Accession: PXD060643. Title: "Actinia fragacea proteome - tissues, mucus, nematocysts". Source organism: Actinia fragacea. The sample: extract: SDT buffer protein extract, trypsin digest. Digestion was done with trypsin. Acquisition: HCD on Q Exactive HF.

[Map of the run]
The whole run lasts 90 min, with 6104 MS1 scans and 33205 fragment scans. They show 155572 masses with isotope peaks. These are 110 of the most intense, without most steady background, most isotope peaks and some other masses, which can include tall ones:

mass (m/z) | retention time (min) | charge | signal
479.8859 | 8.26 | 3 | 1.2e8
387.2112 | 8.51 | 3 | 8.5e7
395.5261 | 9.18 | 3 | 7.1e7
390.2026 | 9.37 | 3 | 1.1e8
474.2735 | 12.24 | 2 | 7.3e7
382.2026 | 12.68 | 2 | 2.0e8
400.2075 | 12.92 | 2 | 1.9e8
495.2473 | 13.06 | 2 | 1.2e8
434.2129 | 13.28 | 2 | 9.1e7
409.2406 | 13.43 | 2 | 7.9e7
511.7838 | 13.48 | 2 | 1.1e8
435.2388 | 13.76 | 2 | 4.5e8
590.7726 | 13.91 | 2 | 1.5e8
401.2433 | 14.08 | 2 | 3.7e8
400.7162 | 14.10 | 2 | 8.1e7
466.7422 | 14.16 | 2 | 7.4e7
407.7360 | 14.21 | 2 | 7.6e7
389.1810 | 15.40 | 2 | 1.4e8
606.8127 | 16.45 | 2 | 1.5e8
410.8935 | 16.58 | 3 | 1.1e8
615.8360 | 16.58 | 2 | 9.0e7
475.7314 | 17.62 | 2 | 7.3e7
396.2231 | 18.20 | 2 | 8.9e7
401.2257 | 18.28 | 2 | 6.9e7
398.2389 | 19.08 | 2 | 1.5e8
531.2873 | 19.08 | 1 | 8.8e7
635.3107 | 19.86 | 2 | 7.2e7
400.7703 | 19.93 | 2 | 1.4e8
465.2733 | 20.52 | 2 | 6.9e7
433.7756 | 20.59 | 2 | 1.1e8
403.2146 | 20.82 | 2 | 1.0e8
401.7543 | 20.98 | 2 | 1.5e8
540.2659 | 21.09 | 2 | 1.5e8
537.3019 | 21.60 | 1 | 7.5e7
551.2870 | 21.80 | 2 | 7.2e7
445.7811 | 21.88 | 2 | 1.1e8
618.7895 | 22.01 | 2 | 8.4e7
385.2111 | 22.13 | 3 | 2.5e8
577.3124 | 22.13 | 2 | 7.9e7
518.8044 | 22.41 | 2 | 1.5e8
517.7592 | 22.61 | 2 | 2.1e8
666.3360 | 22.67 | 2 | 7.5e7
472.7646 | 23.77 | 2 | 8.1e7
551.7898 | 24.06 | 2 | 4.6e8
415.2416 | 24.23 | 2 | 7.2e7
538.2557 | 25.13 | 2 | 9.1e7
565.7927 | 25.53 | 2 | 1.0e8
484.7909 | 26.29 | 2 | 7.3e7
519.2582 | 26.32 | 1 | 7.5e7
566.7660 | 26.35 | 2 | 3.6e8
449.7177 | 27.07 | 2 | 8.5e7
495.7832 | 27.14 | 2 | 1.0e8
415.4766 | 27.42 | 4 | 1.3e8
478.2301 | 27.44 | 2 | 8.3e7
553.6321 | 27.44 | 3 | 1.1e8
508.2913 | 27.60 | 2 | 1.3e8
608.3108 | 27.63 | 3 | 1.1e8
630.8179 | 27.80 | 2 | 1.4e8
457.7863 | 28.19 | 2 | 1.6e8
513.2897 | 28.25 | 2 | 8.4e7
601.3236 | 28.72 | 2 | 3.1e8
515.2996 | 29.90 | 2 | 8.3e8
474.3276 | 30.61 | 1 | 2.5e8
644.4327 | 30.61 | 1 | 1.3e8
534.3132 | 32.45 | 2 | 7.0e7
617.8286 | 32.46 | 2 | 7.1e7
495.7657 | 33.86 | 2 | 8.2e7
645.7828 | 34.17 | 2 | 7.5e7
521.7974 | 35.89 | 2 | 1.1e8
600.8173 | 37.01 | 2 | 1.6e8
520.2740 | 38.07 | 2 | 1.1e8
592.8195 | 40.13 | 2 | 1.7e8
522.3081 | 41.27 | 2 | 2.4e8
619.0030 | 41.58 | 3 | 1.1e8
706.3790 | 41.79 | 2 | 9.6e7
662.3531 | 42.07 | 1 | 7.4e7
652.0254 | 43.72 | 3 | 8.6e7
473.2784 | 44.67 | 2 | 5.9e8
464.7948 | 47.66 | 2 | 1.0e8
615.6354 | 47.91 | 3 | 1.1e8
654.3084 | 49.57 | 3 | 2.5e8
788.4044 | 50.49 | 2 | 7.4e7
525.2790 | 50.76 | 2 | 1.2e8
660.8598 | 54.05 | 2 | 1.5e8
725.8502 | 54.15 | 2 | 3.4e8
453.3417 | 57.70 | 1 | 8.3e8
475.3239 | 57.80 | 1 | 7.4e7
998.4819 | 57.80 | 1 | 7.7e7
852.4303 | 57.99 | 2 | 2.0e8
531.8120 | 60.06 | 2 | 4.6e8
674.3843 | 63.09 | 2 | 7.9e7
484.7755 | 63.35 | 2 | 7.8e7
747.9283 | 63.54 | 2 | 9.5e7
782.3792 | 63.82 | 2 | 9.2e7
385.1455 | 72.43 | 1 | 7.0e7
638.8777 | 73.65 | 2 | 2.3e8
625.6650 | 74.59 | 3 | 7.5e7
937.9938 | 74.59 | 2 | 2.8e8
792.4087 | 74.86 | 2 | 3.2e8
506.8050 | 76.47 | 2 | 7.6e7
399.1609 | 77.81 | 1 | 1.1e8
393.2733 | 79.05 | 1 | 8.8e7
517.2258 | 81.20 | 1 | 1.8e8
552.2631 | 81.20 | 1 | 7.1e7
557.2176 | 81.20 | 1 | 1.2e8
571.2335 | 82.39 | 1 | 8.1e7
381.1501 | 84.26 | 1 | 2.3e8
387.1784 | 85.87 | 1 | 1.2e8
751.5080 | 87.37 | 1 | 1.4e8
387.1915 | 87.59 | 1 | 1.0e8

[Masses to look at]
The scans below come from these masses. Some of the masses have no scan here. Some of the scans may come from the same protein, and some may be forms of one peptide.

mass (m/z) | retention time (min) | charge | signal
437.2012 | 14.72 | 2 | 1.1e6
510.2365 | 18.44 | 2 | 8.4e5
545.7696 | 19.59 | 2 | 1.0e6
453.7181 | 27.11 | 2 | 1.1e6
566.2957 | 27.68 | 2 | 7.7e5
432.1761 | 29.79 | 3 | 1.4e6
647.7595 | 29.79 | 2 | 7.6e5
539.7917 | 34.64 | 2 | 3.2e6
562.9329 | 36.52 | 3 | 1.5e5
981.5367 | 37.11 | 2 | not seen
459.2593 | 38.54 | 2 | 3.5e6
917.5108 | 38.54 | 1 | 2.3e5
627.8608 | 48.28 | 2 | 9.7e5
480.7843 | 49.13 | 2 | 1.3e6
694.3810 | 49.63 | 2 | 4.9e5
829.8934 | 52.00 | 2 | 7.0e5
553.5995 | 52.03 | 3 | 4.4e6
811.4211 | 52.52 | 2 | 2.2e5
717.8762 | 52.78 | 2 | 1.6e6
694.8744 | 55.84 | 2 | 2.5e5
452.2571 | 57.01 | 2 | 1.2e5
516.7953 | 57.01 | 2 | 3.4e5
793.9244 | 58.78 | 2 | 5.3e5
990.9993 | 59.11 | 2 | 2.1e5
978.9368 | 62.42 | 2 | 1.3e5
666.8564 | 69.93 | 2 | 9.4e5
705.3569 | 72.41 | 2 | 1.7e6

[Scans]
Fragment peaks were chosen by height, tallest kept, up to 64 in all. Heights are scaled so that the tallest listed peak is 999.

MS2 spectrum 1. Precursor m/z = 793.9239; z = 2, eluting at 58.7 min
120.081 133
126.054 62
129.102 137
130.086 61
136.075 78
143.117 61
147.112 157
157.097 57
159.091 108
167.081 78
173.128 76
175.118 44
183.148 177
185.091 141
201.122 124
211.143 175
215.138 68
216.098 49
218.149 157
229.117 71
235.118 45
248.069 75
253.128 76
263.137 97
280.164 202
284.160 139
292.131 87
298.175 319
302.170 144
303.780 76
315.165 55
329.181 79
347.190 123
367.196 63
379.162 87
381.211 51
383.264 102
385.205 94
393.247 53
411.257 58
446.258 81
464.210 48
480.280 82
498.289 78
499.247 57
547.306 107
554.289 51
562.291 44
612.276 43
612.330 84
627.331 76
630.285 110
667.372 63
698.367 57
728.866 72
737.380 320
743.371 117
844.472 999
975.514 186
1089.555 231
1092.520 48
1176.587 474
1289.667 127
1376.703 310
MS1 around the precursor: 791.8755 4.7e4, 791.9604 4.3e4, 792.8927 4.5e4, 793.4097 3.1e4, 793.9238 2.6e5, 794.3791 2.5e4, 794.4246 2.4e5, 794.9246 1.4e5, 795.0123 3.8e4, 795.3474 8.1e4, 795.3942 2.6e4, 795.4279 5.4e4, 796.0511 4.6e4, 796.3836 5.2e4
Fragment matches: 147.112 y1+; 218.149 y2+; 347.190 y3+; 446.258 y4+; 547.306 y5+; 844.472 y8+; 975.514 y9+; 1089.555 y10+; 1176.587 y11+; 1289.667 y12+; 1376.703 y13+; 737.380 y14++; 211.143 b2+; 298.175 b3+; 411.257 b4+; 498.289 b5+; 612.330 b6+; 743.371 b7+; 129.102 y1-H2O+; 130.086 y1-NH3+; 201.122 y2-NH3+; 329.181 y3-H2O+; 728.866 y14-NH3++; 280.164 b3-H2O+; 393.247 b4-H2O+; 480.280 b5-H2O+; 183.148 a2+; 383.264 a4+; 157.097 int PS-CO; 167.081 int PS-H2O; 185.091 int PS; 215.138 int LT; 229.117 int VE; 284.160 int SLT-H2O; 302.170 int SLT; 315.165 int LSN; 385.205 int PSLS; 499.247 int PSLSN; 627.331 int PSLTVE; 630.285 int PSLSNM
Proposed peptides:
* LPSLSNMPSLTVEAK: secure, 99%
From: Sushi, von Willebrand factor type A, EGF and pentraxin domain-containing protein 1-like (LOC116291189, A0A6P8HGW1, Actinia tenebrosa)

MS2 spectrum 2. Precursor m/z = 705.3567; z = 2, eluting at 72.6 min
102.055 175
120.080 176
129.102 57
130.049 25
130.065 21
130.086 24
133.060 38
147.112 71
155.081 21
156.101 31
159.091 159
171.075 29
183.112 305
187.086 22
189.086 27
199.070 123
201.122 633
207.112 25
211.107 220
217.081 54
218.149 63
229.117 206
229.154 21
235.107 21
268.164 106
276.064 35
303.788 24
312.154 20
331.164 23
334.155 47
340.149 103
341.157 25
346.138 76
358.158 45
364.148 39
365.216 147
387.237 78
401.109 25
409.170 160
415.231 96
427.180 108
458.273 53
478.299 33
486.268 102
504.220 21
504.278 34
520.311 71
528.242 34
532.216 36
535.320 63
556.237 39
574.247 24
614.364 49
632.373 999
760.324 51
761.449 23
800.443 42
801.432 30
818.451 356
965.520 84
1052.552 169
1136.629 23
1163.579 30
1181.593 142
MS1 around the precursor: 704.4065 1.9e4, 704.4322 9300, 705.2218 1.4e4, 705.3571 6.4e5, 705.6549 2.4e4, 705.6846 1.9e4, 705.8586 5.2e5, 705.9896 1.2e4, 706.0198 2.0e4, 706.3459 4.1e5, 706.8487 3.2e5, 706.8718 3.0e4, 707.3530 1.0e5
Fragment matches: 147.112 y1+; 218.149 y2+; 365.216 y3+; 478.299 y4+; 535.320 y5+; 632.373 y6+; 818.451 y7+; 965.520 y8+; 1052.552 y9+; 1181.593 y10+; 229.117 b2+; 358.158 b3+; 129.102 y1-H2O+; 130.086 y1-NH3+; 801.432 y7-NH3+; 1163.579 y10-H2O+; 211.107 b2-H2O+; 340.149 b3-H2O+; 427.180 b4-H2O+; 574.247 b5-H2O+; 760.324 b6-H2O+; 102.055 a1+; 201.122 a2+; 155.081 int PG; 189.086 int ES-CO; 199.070 int ES-H2O; 207.112 int SF-CO; 217.081 int ES; 235.107 int SF; 268.164 int PGL; 334.155 int FW; 341.157 int WPG; 346.138 int ESF-H2O; 364.148 int ESF; 415.231 int PGLF; 486.268 int PGLFA; 120.080 F immonium; 159.091 W immonium
Proposed peptides:
* EVESFWPGLFAK: secure, 99%
From: Large ribosomal subunit protein P1 (LOC116286508, A0A6P8H8Z8, Actinia tenebrosa)

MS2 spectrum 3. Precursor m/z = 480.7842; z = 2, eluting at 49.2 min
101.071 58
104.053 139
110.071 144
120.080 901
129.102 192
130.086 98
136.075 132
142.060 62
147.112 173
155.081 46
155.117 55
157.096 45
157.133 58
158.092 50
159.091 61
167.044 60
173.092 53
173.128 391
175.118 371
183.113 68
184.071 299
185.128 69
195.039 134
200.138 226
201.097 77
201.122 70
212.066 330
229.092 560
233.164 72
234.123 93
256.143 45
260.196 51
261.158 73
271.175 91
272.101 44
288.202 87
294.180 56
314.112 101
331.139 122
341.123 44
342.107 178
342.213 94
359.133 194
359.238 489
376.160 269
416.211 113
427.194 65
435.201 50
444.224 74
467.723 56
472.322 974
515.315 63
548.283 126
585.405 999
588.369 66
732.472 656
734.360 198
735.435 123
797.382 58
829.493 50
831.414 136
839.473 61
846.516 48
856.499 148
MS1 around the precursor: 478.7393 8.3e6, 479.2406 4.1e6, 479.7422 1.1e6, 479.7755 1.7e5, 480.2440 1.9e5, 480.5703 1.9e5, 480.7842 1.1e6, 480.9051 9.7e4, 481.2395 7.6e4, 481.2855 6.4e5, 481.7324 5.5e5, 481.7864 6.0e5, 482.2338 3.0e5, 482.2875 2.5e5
Fragment matches: 175.118 y1+; 288.202 y2+; 359.238 y3+; 472.322 y4+; 585.405 y5+; 732.472 y6+; 846.516 y7+; 229.092 b2+; 376.160 b3+; 158.092 y1-NH3+; 271.175 y2-NH3+; 342.213 y3-NH3+; 829.493 y7-NH3+; 212.066 b2-NH3+; 359.133 b3-NH3+; 201.097 a2+; 157.133 int IA-CO; 185.128 int IA; 233.164 int FL-CO; 261.158 int FL; 120.080 F immonium
Proposed peptides:
* NNFLIAIR: secure, 99%
From: Sushi, von Willebrand factor type A, EGF and pentraxin domain-containing protein 1-like (LOC116291189, A0A6P8HGW1, Actinia tenebrosa)

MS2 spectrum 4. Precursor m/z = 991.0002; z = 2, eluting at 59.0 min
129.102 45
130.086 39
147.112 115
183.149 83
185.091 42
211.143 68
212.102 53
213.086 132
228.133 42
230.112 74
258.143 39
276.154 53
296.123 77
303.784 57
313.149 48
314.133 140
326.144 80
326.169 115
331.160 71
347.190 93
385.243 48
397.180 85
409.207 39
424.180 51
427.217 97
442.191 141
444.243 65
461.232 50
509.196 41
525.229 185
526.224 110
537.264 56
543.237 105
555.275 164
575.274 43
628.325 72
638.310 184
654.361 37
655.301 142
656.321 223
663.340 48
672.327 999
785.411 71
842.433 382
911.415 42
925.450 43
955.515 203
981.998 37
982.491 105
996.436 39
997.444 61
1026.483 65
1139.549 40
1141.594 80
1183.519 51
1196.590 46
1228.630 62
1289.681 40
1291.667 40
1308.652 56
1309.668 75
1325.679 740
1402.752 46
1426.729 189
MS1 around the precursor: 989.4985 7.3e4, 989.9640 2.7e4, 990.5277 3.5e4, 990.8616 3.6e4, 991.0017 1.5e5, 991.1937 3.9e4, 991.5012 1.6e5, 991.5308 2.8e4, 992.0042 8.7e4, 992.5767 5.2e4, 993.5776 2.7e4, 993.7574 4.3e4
Fragment matches: 147.112 y1+; 276.154 y2+; 347.190 y3+; 461.232 y4+; 575.274 y5+; 672.327 y6+; 785.411 y7+; 842.433 y8+; 955.515 y9+; 1141.594 y10+; 1228.630 y11+; 1325.679 y12+; 663.340 y12++; 1426.729 y13+; 211.143 b2+; 326.169 b3+; 427.217 b4+; 555.275 b5+; 656.321 b6+; 1026.483 b9+; 1196.590 b11+; 1309.668 b12+; 129.102 y1-H2O+; 130.086 y1-NH3+; 258.143 y2-H2O+; 655.301 y6-NH3+; 1308.652 y12-NH3+; 925.450 y17-H2O++; 409.207 b4-H2O+; 537.264 b5-H2O+; 638.310 b6-H2O+; 1291.667 b12-H2O+; 183.149 a2+; 628.325 a6+; 981.998 p-H2O++; 982.491 p-NH3++; 185.091 int PS; 212.102 int PN; 213.086 int PD; 230.112 int TQ; 296.123 int PDT-H2O; 313.149 int TQT-H2O; 314.133 int PDT; 326.144 int PNN; 331.160 int TQT; 397.180 int PNNA; 442.191 int PDTQ; 526.224 int PNNAE; 543.237 int PDTQT; 654.361 int PSWLGL
Proposed peptides:
* LPDTQTPSWLGLPNNAEK: secure, 99%
From: Dynein heavy chain, cytoplasmic (LOC116299720, A0A6P8I8B9, Actinia tenebrosa)

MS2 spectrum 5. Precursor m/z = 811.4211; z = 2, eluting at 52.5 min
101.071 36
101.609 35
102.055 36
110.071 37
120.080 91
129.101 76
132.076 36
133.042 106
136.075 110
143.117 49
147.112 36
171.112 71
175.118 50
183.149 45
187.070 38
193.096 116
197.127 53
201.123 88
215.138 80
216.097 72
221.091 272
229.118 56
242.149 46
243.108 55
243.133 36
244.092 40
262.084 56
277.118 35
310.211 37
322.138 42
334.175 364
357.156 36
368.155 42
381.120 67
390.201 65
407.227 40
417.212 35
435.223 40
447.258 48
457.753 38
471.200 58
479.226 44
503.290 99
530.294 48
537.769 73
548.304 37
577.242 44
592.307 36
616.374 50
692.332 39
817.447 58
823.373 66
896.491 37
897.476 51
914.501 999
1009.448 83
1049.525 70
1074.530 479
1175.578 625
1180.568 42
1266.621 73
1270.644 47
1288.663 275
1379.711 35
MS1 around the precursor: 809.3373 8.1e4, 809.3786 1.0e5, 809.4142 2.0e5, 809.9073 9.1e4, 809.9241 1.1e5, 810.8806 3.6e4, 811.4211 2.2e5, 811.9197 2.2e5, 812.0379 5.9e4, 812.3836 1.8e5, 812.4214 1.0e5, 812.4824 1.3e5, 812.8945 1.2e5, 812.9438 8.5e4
Fragment matches: 175.118 y1+; 503.290 y5+; 616.374 y6+; 817.447 y8+; 914.501 y9+; 457.753 y9++; 1074.530 y10+; 537.769 y10++; 1175.578 y11+; 1288.663 y12+; 221.091 b2+; 334.175 b3+; 447.258 b4+; 548.304 b5+; 896.491 y9-H2O+; 897.476 y9-NH3+; 1270.644 y12-H2O+; 530.294 b5-H2O+; 193.096 a2+; 143.117 int LG-CO; 171.112 int LG; 197.127 int LT-H2O; 215.138 int LT; 216.097 int GTG; 262.084 int TC(cam); 133.042 C(cam) immonium; 136.075 Y immonium
Proposed peptides:
* GYILTC(cam)PSNLGTGLR: secure, 99%
From: Creatine kinase B-type-like (LOC116301274, A0A6P8IH34, Actinia tenebrosa)

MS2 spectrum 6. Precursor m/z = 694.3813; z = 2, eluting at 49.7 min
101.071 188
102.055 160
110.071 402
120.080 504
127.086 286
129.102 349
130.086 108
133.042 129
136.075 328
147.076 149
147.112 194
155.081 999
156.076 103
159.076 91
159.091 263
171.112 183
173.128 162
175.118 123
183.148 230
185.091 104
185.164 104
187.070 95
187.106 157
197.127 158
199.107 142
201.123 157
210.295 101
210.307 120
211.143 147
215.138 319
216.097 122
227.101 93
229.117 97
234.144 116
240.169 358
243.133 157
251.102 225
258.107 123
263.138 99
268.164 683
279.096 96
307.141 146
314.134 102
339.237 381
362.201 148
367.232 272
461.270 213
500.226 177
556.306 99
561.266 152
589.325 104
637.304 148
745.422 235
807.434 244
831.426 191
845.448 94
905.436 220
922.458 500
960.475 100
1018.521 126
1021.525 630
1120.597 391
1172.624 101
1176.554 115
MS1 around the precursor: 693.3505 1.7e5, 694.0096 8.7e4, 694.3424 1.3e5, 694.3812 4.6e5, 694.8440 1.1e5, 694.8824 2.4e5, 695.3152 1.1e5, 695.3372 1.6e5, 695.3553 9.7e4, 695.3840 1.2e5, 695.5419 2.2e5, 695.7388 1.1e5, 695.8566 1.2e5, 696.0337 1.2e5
Fragment matches: 147.112 y1+; 234.144 y2+; 362.201 y3+; 461.270 y4+; 589.325 y5+; 807.434 y7+; 922.458 y8+; 1021.525 y9+; 1120.597 y10+; 155.081 b2+; 268.164 b3+; 367.232 b4+; 129.102 y1-H2O+; 130.086 y1-NH3+; 905.436 y8-NH3+; 127.086 a2+; 240.169 a3+; 339.237 a4+; 183.148 int PI-CO; 211.143 int PI; 216.097 int QS; 101.071 Q immonium; 120.080 F immonium
Proposed peptides:
* GPIVVDFAQVQSK: secure, 99%
From: Dynein heavy chain, cytoplasmic (LOC116299720, A0A6P8I8B9, Actinia tenebrosa)

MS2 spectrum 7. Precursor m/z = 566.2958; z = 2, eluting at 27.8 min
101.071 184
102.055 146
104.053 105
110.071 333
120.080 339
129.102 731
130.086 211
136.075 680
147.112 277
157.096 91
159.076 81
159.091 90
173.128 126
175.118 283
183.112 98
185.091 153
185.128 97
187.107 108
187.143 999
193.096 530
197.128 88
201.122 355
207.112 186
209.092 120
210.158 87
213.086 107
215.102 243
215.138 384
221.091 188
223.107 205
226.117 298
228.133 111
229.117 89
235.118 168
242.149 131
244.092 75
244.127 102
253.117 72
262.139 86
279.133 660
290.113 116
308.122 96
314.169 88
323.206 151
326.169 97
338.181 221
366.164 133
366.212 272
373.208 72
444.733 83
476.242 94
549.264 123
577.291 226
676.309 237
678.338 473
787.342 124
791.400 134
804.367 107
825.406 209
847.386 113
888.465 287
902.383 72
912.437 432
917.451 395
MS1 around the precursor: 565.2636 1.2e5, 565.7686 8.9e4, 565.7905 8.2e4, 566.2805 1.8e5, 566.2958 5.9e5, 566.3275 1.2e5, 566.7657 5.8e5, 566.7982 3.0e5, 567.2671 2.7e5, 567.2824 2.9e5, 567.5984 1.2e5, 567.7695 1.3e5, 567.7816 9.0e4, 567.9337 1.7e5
Fragment matches: 147.112 y1+; 262.139 y2+; 676.309 y6+; 804.367 y7+; 917.451 y8+; 215.138 b2+; 129.102 y1-H2O+; 130.086 y1-NH3+; 244.127 y2-H2O+; 787.342 y7-NH3+; 197.128 b2-H2O+; 187.143 a2+; 101.071 Q immonium; 102.055 E immonium
Proposed peptides:
* TILQADEVDK: secure, 99%
From: Proteasome subunit alpha type (LOC116288513, A0A6P8HEY4, Actinia tenebrosa)

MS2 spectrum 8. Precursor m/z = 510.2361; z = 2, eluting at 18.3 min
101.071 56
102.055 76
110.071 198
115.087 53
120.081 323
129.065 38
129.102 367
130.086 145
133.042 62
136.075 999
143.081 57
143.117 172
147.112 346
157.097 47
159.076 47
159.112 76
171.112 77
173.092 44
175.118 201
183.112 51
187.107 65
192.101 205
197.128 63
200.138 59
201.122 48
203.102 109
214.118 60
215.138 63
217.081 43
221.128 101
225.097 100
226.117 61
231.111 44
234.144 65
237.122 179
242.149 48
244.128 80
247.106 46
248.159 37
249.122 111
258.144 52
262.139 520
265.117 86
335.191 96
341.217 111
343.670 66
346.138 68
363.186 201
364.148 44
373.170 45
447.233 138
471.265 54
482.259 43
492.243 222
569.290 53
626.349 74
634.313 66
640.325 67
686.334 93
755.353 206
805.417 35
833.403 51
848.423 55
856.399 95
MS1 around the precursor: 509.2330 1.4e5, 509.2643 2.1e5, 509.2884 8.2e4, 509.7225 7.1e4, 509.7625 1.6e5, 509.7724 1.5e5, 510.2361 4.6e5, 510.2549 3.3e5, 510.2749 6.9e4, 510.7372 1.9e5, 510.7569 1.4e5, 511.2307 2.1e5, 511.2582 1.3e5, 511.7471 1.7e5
Fragment matches: 147.112 y1+; 234.144 y2+; 335.191 y3+; 482.259 y4+; 569.290 y5+; 640.325 y6+; 755.353 y7+; 856.399 y8+; 265.117 b2+; 129.102 y1-H2O+; 130.086 y1-NH3+; 247.106 b2-H2O+; 237.122 a2+; 120.081 F immonium; 136.075 Y immonium
Proposed peptides:
* YTDASFTSK: secure, 99%
From: Hephaestin-like protein isoform X1 (LOC116308768, A0A6P8J5W3, Actinia tenebrosa)

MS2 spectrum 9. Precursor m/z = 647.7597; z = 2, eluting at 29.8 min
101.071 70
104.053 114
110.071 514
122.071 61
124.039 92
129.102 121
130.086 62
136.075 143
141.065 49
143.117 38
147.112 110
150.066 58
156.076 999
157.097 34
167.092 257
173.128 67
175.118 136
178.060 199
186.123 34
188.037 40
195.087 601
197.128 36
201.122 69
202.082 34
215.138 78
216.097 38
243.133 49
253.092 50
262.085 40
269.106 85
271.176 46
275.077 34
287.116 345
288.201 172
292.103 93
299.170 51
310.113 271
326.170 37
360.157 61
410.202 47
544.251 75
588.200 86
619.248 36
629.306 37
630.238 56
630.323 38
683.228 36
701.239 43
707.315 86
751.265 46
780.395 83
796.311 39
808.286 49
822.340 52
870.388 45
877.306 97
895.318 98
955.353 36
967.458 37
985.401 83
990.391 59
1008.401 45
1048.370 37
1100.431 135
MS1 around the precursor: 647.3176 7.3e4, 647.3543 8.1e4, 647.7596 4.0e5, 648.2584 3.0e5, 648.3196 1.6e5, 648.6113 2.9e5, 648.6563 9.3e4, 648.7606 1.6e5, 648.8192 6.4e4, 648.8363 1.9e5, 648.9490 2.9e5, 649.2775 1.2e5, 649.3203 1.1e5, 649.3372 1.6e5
Fragment matches: 156.076 y1+; 287.116 y2+; 544.251 y5+; 707.315 y6+; 822.340 y7+; 985.401 y8+; 1100.431 y9+; 619.248 y10++; 195.087 b2+; 310.113 b3+; 588.200 b5+; 751.265 b6+; 808.286 b7+; 895.318 b8+; 1008.401 b9+; 269.106 y2-H2O+; 292.103 b3-H2O+; 877.306 b8-H2O+; 990.391 b9-H2O+; 167.092 a2+; 173.128 int SI-CO; 201.122 int SI; 253.092 int HD; 104.053 M immonium; 110.071 H immonium; 136.075 Y immonium
Proposed peptides:
* GHDYDYGSIMH: secure, 99%
From: Metalloendopeptidase (LOC116297204, A0A6P8I0J0, Actinia tenebrosa)

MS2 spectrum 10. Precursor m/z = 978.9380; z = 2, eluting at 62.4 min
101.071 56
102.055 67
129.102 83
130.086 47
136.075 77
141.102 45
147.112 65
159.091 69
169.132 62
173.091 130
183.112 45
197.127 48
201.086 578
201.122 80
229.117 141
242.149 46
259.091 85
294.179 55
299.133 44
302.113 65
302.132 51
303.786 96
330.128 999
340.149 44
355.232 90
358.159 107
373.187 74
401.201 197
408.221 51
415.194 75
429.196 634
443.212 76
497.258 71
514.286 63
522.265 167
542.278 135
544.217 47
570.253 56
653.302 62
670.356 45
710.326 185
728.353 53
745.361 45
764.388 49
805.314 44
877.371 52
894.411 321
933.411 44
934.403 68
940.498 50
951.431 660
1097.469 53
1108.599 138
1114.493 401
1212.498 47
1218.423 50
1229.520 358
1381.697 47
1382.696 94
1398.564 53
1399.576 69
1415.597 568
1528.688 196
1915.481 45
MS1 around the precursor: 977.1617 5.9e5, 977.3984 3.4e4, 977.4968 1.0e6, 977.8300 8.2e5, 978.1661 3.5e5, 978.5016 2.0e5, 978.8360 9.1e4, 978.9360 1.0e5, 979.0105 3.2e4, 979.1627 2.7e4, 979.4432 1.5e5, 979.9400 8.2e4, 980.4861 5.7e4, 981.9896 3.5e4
Fragment matches: 147.112 y1+; 294.179 y2+; 408.221 y3+; 522.265 y4+; 653.302 y5+; 710.326 y6+; 894.411 y8+; 951.431 y9+; 1114.493 y10+; 1229.520 y11+; 1415.597 y12+; 1528.688 y13+; 201.086 b2+; 330.128 b3+; 429.196 b4+; 542.278 b5+; 728.353 b6+; 129.102 y1-H2O+; 130.086 y1-NH3+; 934.403 y9-NH3+; 1097.469 y10-NH3+; 1212.498 y11-NH3+; 1398.564 y12-NH3+; 173.091 a2+; 302.132 a3+; 401.201 a4+; 514.286 a5+; 201.122 int EV-CO; 229.117 int EV; 259.091 int EE; 299.133 int GPSG; 302.113 int WD; 340.149 int EEV-H2O; 358.159 int EEV; 415.194 int IWD; 102.055 E immonium; 136.075 Y immonium; 159.091 W immonium; 1399.576 y12-NH3+ isotope
Proposed peptides:
* AEEVIWDYGPSGMNNFK: secure, 99%
From: Hephaestin-like protein isoform X1 (LOC116308768, A0A6P8J5W3, Actinia tenebrosa)

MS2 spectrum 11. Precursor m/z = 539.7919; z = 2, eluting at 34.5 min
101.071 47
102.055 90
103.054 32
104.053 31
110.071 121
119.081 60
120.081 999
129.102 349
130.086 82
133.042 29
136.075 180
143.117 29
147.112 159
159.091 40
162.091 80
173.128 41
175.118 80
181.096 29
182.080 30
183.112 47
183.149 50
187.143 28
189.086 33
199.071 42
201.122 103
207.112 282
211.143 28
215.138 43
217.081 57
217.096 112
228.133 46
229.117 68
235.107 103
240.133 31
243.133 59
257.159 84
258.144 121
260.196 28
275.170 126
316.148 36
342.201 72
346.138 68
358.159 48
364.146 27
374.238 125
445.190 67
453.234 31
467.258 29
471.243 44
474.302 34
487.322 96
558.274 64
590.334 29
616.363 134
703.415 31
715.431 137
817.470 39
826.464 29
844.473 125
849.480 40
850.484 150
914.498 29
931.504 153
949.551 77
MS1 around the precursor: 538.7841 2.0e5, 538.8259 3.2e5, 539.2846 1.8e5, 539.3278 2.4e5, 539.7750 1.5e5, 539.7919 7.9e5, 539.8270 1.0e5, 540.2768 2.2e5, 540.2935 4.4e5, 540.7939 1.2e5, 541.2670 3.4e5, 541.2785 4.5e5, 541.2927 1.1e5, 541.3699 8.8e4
Fragment matches: 147.112 y1+; 275.170 y2+; 374.238 y3+; 487.322 y4+; 616.363 y5+; 715.431 y6+; 844.473 y7+; 931.504 y8+; 235.107 b2+; 364.146 b3+; 129.102 y1-H2O+; 130.086 y1-NH3+; 257.159 y2-H2O+; 258.144 y2-NH3+; 826.464 y7-H2O+; 217.096 b2-H2O+; 346.138 b3-H2O+; 207.112 a2+; 189.086 int SE-CO; 199.071 int SE-H2O; 201.122 int EV-CO; 215.138 int EL-CO; 217.081 int SE; 228.133 int VQ; 229.117 int EV; 243.133 int EL; 316.148 int SEV; 342.201 int VEL; 358.159 int EVE; 445.190 int SEVE; 471.243 int EVEL; 101.071 Q immonium; 102.055 E immonium; 120.081 F immonium
Proposed peptides:
* FSEVELVQK: secure, 99%
From: Creatine kinase B-type-like (LOC116301274, A0A6P8IH34, Actinia tenebrosa)

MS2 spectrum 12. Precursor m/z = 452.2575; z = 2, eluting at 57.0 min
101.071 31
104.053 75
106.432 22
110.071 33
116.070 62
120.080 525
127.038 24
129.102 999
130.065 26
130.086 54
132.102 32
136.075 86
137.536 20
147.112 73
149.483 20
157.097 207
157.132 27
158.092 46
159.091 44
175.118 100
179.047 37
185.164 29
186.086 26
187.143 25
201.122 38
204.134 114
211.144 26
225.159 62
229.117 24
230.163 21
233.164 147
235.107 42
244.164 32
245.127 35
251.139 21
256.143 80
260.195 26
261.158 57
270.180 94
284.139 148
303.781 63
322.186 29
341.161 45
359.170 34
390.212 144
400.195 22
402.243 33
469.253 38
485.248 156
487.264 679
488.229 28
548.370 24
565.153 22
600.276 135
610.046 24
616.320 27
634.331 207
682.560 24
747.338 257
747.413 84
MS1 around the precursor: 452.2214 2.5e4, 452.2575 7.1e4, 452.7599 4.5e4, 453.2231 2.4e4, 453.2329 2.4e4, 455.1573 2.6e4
Fragment matches: 147.112 y1+; 204.134 y2+; 390.212 y3+; 487.264 y4+; 634.331 y5+; 747.413 y6+; 157.097 b2+; 270.180 b3+; 130.086 y1-NH3+; 469.253 y4-H2O+; 129.102 a2+; 233.164 int LF-CO; 245.127 int FP; 256.143 int PW-CO; 261.158 int LF; 284.139 int PW; 341.161 int PWG; 488.229 int FPWG; 120.080 F immonium; 159.091 W immonium
Proposed peptides:
* GVLFPWGK: secure, 99%
From: Sushi, von Willebrand factor type A, EGF and pentraxin domain-containing protein 1-like (LOC116291189, A0A6P8HGW1, Actinia tenebrosa)

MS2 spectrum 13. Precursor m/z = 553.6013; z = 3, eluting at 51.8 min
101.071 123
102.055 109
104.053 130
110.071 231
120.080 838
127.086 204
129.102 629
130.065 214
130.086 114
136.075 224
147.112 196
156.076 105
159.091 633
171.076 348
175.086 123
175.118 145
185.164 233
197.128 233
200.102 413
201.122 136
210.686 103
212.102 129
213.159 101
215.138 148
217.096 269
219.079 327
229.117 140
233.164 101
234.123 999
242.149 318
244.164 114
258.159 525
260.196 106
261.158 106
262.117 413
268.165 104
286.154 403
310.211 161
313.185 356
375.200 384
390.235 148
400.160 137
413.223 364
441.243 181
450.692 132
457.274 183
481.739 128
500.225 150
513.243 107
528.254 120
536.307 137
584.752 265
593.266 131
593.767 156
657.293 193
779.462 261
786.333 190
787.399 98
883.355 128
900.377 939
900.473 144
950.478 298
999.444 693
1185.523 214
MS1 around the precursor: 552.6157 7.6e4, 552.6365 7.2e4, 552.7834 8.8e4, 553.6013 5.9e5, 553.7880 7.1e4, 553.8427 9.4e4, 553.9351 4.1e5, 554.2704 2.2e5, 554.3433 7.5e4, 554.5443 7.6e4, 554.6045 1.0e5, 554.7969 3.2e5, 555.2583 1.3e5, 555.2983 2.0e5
Fragment matches: 175.118 y1+; 413.223 y3+; 528.254 y4+; 657.293 y5+; 786.333 y6+; 900.377 y7+; 450.692 y7++; 999.444 y8+; 500.225 y8++; 1185.523 y9+; 593.266 y9++; 262.117 b2+; 375.200 b3+; 883.355 y7-NH3+; 584.752 y9-NH3++; 234.123 a2+; 185.164 int LV-CO; 213.159 int LV; 233.164 int FL-CO; 258.159 int VW-CO; 261.158 int FL; 286.154 int VW; 102.055 E immonium; 110.071 H immonium; 120.080 F immonium; 159.091 W immonium; 593.767 y9++ isotope
Proposed peptides:
* NFLVWVNEEDHTR: secure, 99%
From: Creatine kinase B-type-like (LOC116301274, A0A6P8IH34, Actinia tenebrosa)

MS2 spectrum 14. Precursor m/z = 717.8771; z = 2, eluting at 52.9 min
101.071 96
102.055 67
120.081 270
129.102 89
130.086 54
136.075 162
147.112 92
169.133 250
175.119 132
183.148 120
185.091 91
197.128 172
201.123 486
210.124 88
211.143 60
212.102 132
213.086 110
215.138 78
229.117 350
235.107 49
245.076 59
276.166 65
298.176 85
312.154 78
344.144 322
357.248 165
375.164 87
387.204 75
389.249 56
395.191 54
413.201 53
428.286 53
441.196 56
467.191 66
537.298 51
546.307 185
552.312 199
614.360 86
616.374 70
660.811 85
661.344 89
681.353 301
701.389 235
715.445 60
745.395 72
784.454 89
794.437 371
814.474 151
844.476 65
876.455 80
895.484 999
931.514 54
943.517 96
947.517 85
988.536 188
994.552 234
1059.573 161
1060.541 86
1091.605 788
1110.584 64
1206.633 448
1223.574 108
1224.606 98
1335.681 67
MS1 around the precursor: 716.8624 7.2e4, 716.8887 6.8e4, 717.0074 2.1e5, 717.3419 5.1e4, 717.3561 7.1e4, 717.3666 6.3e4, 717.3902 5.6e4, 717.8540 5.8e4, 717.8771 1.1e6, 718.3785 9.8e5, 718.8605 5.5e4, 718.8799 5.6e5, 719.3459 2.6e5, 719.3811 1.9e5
Fragment matches: 175.119 y1+; 276.166 y2+; 389.249 y3+; 552.312 y4+; 681.353 y5+; 794.437 y6+; 895.484 y7+; 994.552 y8+; 1091.605 y9+; 546.307 y9++; 1206.633 y10+; 1335.681 y11+; 229.117 b2+; 344.144 b3+; 441.196 b4+; 537.298 y9-H2O++; 201.123 a2+; 413.201 a4+; 169.133 int PV-CO; 185.091 int DP-CO; 197.128 int PV; 213.086 int DP; 215.138 int TL; 245.076 int ED; 298.176 int PVT; 312.154 int DPV; 102.055 E immonium; 136.075 Y immonium
Proposed peptides:
* VEDPVTLEYITR: secure, 99%
From: Proteasome subunit alpha type (LOC116288513, A0A6P8HEY4, Actinia tenebrosa)

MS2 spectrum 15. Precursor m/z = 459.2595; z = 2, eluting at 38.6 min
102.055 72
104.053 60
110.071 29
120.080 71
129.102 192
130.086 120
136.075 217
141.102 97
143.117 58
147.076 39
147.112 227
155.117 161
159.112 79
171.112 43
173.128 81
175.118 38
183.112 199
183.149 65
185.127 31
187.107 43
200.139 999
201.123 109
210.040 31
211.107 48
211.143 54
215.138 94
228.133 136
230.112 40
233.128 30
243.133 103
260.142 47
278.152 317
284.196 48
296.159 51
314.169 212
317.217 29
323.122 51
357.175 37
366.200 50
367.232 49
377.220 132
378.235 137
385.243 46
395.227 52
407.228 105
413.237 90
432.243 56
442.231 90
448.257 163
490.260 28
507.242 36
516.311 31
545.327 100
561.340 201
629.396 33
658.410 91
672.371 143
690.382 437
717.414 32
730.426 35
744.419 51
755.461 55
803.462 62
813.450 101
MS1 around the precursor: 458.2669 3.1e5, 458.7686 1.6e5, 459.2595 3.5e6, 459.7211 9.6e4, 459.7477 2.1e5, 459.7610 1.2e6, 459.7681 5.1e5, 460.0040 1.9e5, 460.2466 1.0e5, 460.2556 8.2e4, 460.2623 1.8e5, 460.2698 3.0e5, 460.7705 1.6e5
Fragment matches: 147.112 y1+; 278.152 y2+; 377.220 y3+; 448.257 y4+; 561.340 y5+; 690.382 y6+; 803.462 y7+; 228.133 b2+; 357.175 b3+; 129.102 y1-H2O+; 130.086 y1-NH3+; 260.142 y2-H2O+; 672.371 y6-H2O+; 211.107 b2-NH3+; 200.139 a2+; 143.117 int AV-CO; 171.112 int AV; 185.127 int LA; 215.138 int IE-CO; 243.133 int IE; 284.196 int LAV; 296.159 int ELA-H2O; 314.169 int ELA; 413.237 int ELAV; 102.055 E immonium; 104.053 M immonium
Proposed peptides:
* NIELAVMK: secure, 99%
From: Proteasome subunit alpha type (LOC116288513, A0A6P8HEY4, Actinia tenebrosa)

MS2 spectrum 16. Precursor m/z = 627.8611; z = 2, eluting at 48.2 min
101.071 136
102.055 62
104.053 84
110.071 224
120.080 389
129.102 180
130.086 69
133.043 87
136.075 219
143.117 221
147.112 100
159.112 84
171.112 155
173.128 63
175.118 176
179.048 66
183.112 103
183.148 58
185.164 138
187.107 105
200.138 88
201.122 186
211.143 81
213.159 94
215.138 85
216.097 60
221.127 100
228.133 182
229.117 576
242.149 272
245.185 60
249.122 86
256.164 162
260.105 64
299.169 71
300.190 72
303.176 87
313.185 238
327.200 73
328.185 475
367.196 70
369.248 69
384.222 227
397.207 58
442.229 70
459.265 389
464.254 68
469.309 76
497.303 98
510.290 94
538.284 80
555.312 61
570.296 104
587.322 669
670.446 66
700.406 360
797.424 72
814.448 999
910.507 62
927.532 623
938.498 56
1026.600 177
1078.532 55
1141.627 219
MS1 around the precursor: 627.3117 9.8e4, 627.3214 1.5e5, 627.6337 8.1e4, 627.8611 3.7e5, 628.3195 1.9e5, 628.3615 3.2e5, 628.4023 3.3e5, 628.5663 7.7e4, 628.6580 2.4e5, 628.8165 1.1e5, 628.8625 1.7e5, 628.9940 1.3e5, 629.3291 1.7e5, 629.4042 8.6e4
Fragment matches: 175.118 y1+; 303.176 y2+; 459.265 y4+; 587.322 y5+; 700.406 y6+; 814.448 y7+; 927.532 y8+; 1026.600 y9+; 1141.627 y10+; 229.117 b2+; 328.185 b3+; 555.312 b5+; 570.296 y5-NH3+; 797.424 y7-NH3+; 910.507 y8-NH3+; 538.284 b5-NH3+; 201.122 a2+; 300.190 a3+; 185.164 int VL-CO; 200.138 int LN-CO; 213.159 int VL; 228.133 int LN; 242.149 int IQ; 299.169 int IQG; 327.200 int VLN; 442.229 int DVLN; 101.071 Q immonium
Proposed peptides:
* IDVLNIQGVQR: secure, 99%
From: Dynein heavy chain, cytoplasmic (LOC116299720, A0A6P8I8B9, Actinia tenebrosa)

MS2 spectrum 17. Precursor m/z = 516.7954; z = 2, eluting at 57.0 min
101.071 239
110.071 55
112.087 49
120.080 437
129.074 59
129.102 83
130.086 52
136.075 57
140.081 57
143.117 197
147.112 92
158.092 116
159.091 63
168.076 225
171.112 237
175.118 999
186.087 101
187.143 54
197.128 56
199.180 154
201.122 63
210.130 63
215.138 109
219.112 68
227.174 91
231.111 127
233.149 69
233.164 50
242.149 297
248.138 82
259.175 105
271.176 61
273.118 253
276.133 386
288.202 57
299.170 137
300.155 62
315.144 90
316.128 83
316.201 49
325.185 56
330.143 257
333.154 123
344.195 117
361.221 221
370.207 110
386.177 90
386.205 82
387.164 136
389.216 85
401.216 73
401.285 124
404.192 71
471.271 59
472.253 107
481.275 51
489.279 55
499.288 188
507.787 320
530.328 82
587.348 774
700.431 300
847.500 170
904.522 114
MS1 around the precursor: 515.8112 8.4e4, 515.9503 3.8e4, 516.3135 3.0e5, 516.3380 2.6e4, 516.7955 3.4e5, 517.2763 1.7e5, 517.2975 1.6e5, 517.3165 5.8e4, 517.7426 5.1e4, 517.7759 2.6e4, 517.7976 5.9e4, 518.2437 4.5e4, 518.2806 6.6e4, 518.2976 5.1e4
Fragment matches: 175.118 y1+; 288.202 y2+; 401.285 y3+; 530.328 y4+; 587.348 y5+; 700.431 y6+; 847.500 y7+; 904.522 y8+; 186.087 b2+; 333.154 b3+; 271.176 y2-NH3+; 168.076 b2-H2O+; 315.144 b3-H2O+; 316.128 b3-NH3+; 101.071 a1+; 158.092 a2+; 507.787 p-H2O++; 143.117 int LG-CO; 171.112 int LG; 199.180 int IL-CO; 227.174 int IL; 300.155 int LGE; 112.087 R-NH3 immonium; 120.080 F immonium
Proposed peptides:
* QGFLGEILR: secure, 99%
From: Uncharacterized protein LOC116300779 isoform X1 (LOC116300779, A0A6P8IFP2, Actinia tenebrosa)

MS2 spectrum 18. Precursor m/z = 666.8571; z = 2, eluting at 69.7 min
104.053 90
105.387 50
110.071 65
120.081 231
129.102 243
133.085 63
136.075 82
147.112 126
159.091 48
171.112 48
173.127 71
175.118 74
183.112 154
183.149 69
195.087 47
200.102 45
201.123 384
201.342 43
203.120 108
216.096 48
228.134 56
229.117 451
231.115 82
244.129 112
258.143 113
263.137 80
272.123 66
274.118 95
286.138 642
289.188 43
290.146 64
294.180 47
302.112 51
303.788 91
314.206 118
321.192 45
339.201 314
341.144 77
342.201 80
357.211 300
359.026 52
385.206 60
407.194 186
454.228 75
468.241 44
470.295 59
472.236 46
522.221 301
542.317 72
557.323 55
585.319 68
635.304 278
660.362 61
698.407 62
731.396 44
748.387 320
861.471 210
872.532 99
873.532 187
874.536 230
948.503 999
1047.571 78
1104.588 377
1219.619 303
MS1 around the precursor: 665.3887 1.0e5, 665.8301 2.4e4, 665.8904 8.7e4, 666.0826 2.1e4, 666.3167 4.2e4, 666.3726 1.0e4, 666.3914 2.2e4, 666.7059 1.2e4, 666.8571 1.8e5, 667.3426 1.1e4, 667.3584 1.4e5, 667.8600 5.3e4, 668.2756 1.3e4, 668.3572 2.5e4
Fragment matches: 147.112 y1+; 407.194 y3+; 522.221 y4+; 635.304 y5+; 748.387 y6+; 861.471 y7+; 948.503 y8+; 1047.571 y9+; 1104.588 y10+; 1219.619 y11+; 229.117 b2+; 286.138 b3+; 385.206 b4+; 472.236 b5+; 585.319 b6+; 698.407 b7+; 129.102 y1-H2O+; 454.228 b5-H2O+; 201.123 a2+; 258.143 a3+; 357.211 a4+; 557.323 a6+; 244.129 int GVS; 272.123 int DGV; 314.206 int SLL; 342.201 int LID; 104.053 M immonium
Proposed peptides:
* IDGVSLLIDMEK: secure, 99%
From: Creatine kinase B-type-like (LOC116301274, A0A6P8IH34, Actinia tenebrosa)

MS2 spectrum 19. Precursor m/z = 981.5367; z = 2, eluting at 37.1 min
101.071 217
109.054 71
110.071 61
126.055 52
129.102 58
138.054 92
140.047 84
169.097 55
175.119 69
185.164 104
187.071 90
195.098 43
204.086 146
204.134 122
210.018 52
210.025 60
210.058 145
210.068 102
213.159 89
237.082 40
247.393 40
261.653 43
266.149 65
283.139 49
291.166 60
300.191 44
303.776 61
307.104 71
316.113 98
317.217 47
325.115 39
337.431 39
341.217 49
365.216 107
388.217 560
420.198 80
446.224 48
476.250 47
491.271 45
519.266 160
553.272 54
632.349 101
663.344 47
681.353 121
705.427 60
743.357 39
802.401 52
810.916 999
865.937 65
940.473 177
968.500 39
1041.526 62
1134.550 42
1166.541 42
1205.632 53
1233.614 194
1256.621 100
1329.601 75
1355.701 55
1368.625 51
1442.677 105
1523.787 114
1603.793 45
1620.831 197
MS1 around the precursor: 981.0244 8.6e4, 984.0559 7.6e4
Fragment matches: 204.134 y2+; 291.166 y3+; 388.217 y4+; 940.473 y11+; 1041.526 y12+; 1256.621 y14+; 1355.701 y15+; 1523.787 y17+; 1620.831 y18+; 810.916 y18++; 213.159 b2+; 341.217 b3+; 705.427 b7+; 129.102 y1-H2O+; 1603.793 y18-NH3+; 802.401 y18-NH3++; 865.937 y19-H2O++; 185.164 a2+; 169.097 int PA; 266.149 int PPA; 365.216 int PPAV; 101.071 Q immonium
Proposed peptides:
* VLQPPAVSQTPGGNAGVPSGK as its M+1 isotope: probable, 90%
From: Dynein heavy chain, cytoplasmic (LOC116299720, A0A6P8I8B9, Actinia tenebrosa)

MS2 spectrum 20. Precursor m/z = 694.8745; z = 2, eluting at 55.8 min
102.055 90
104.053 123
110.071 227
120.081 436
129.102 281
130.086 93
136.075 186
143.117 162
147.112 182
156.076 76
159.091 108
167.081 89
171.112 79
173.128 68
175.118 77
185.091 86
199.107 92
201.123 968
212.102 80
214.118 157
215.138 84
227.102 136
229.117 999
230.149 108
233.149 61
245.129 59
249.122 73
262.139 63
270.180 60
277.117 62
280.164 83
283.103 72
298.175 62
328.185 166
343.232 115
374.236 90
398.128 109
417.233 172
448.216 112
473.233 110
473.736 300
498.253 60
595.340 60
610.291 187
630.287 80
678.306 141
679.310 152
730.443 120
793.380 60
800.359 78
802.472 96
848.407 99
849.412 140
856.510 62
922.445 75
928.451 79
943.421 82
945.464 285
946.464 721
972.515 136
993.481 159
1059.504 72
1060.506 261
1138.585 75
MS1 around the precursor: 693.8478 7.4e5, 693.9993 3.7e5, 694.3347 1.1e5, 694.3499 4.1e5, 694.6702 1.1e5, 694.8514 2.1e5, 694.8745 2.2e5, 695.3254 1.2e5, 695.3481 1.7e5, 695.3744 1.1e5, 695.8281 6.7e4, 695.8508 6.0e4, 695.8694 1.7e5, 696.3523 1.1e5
Fragment matches: 233.149 y2+; 417.233 y4+; 230.149 b2+; 343.232 b3+; 972.515 b9+; 102.055 y1-H2O+; 215.138 y2-H2O+; 1138.585 b11-H2O+; 104.053 M immonium
Proposed peptides:
* TKLPSLSNMPSLT: favoured, 65%
From: Sushi, von Willebrand factor type A, EGF and pentraxin domain-containing protein 1-like (LOC116291189, A0A6P8HGW1, Actinia tenebrosa), if the peptide is right

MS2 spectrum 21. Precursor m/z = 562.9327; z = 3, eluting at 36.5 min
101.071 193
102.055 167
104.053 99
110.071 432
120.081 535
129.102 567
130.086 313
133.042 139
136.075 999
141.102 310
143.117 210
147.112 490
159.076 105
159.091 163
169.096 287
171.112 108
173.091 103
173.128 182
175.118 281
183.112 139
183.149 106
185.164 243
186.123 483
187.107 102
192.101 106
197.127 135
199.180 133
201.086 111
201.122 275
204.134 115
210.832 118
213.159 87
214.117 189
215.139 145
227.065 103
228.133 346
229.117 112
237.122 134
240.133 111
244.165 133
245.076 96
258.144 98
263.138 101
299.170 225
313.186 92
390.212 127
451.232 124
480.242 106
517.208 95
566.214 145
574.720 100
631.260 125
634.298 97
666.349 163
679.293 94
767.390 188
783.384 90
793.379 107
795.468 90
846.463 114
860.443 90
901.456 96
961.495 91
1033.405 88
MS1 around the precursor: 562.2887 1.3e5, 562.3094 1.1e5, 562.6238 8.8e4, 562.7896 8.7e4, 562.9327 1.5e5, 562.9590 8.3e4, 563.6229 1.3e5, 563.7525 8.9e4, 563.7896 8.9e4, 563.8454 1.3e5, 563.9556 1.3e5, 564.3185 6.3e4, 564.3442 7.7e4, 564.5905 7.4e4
Fragment matches: 175.118 y1+; 566.214 y4+; 679.293 y5+; 1033.405 y8+; 517.208 y8++; 574.720 y9++; 631.260 y10++; 214.117 b2+; 313.186 b3+; 186.123 a2+; 110.071 H immonium; 133.042 C(cam) immonium
Proposed peptides:
* NVVILDC(cam)GHIC(cam)AC(cam)R: secure, 99%
From: RING-type E3 ubiquitin transferase (LOC116307476, A0A6P8J6U5, Actinia tenebrosa)

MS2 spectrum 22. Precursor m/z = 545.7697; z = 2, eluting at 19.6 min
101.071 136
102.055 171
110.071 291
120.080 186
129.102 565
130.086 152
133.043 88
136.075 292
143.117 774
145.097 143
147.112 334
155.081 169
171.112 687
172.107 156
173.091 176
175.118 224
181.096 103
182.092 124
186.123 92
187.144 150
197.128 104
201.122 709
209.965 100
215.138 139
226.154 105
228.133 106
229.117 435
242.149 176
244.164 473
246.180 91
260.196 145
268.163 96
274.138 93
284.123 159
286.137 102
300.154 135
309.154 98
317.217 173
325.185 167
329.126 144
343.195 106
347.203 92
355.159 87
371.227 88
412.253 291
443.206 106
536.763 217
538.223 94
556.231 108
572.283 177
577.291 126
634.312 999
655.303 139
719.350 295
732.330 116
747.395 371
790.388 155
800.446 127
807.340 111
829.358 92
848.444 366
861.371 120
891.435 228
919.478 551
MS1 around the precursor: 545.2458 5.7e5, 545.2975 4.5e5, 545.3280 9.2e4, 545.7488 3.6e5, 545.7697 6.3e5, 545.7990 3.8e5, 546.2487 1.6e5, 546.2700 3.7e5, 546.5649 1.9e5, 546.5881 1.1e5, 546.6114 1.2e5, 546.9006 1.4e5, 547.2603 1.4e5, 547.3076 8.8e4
Fragment matches: 147.112 y1+; 244.164 y2+; 412.253 y4+; 572.283 y5+; 719.350 y6+; 790.388 y7+; 891.435 y8+; 129.102 y1-H2O+; 130.086 y1-NH3+; 226.154 y2-H2O+; 182.092 b2-H2O+; 284.123 b3-NH3+; 355.159 b4-NH3+; 829.358 b8-H2O+; 101.071 a1+; 172.107 a2+; 536.763 p-H2O++; 329.126 int C(cam)PA; 120.080 F immonium; 133.043 C(cam) immonium
Proposed peptides:
* QATAFC(cam)PAPK: secure, 99%
From: Sushi, von Willebrand factor type A, EGF and pentraxin domain-containing protein 1-like (LOC116291189, A0A6P8HGW1, Actinia tenebrosa)

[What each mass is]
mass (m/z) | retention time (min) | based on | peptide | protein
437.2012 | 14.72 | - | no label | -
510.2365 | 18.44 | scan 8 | YTDASFTSK | Hephaestin-like protein isoform X1 (A0A6P8J5W3)
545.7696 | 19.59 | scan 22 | QATAFC(cam)PAPK | Sushi, von Willebrand factor type A, EGF and pentraxin domain-containing protein 1-like (A0A6P8HGW1)
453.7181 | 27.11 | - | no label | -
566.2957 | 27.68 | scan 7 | TILQADEVDK | Proteasome subunit alpha type (A0A6P8HEY4)
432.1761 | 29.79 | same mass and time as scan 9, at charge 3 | GHDYDYGSIMH | Metalloendopeptidase (A0A6P8I0J0)
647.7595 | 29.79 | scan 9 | GHDYDYGSIMH | Metalloendopeptidase (A0A6P8I0J0)
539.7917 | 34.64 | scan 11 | FSEVELVQK | Creatine kinase B-type-like (A0A6P8IH34)
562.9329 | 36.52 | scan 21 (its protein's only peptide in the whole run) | NVVILDC(cam)GHIC(cam)AC(cam)R | RING-type E3 ubiquitin transferase (A0A6P8J6U5) (rests on one peptide)
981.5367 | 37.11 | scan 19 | VLQPPAVSQTPGGNAGVPSGK as its M+1 isotope | Dynein heavy chain, cytoplasmic (A0A6P8I8B9)
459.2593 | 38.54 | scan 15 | NIELAVMK | Proteasome subunit alpha type (A0A6P8HEY4)
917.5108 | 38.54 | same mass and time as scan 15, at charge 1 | NIELAVMK | Proteasome subunit alpha type (A0A6P8HEY4)
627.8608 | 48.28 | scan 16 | IDVLNIQGVQR | Dynein heavy chain, cytoplasmic (A0A6P8I8B9)
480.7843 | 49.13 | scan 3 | NNFLIAIR | Sushi, von Willebrand factor type A, EGF and pentraxin domain-containing protein 1-like (A0A6P8HGW1)
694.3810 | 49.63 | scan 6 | GPIVVDFAQVQSK | Dynein heavy chain, cytoplasmic (A0A6P8I8B9)
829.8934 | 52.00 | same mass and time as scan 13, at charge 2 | NFLVWVNEEDHTR | Creatine kinase B-type-like (A0A6P8IH34)
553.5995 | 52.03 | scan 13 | NFLVWVNEEDHTR | Creatine kinase B-type-like (A0A6P8IH34)
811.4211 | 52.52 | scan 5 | GYILTC(cam)PSNLGTGLR | Creatine kinase B-type-like (A0A6P8IH34)
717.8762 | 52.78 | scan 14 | VEDPVTLEYITR | Proteasome subunit alpha type (A0A6P8HEY4)
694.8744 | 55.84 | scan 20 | TKLPSLSNMPSLT (uncertain) | Sushi, von Willebrand factor type A, EGF and pentraxin domain-containing protein 1-like (A0A6P8HGW1), if the peptide is right
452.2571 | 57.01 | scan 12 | GVLFPWGK | Sushi, von Willebrand factor type A, EGF and pentraxin domain-containing protein 1-like (A0A6P8HGW1)
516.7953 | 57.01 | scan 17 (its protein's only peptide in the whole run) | QGFLGEILR | Uncharacterized protein LOC116300779 isoform X1 (A0A6P8IFP2) (rests on one peptide)
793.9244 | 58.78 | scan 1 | LPSLSNMPSLTVEAK | Sushi, von Willebrand factor type A, EGF and pentraxin domain-containing protein 1-like (A0A6P8HGW1)
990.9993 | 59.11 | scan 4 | LPDTQTPSWLGLPNNAEK | Dynein heavy chain, cytoplasmic (A0A6P8I8B9)
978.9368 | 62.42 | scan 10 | AEEVIWDYGPSGMNNFK | Hephaestin-like protein isoform X1 (A0A6P8J5W3)
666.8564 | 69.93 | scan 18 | IDGVSLLIDMEK | Creatine kinase B-type-like (A0A6P8IH34)
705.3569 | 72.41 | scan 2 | EVESFWPGLFAK | Large ribosomal subunit protein P1 (A0A6P8H8Z8)

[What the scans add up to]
- Scans 1, 3, 12 and 22: 4 peptides of Sushi, von Willebrand factor type A, EGF and pentraxin domain-containing protein 1-like (LOC116291189, A0A6P8HGW1, Actinia tenebrosa). These scans cover residues 416-423, 558-565 and 648-672 of its 800 residues. Scan 20 may belong here too.
- Scans 4, 6, 16 and 19: 4 peptides of Dynein heavy chain, cytoplasmic (LOC116299720, A0A6P8I8B9, Actinia tenebrosa). These scans cover residues 483-503, 1105-1117, 1591-1601 and 4307-4324 of its 4667 residues.
- Scans 5, 11, 13 and 18: 4 peptides of Creatine kinase B-type-like (LOC116301274, A0A6P8IH34, Actinia tenebrosa). These scans cover residues 256-268, 310-324, 376-384 and 386-397 of its 411 residues.
- Scans 7, 14 and 15: 3 peptides of Proteasome subunit alpha type (LOC116288513, A0A6P8HEY4, Actinia tenebrosa). These scans cover residues 101-112, 208-215 and 221-230 of its 254 residues.
- Scans 8 and 10: 2 peptides of Hephaestin-like protein isoform X1 (LOC116308768, A0A6P8J5W3, Actinia tenebrosa). These scans cover residues 396-412 and 446-454 of its 1123 residues.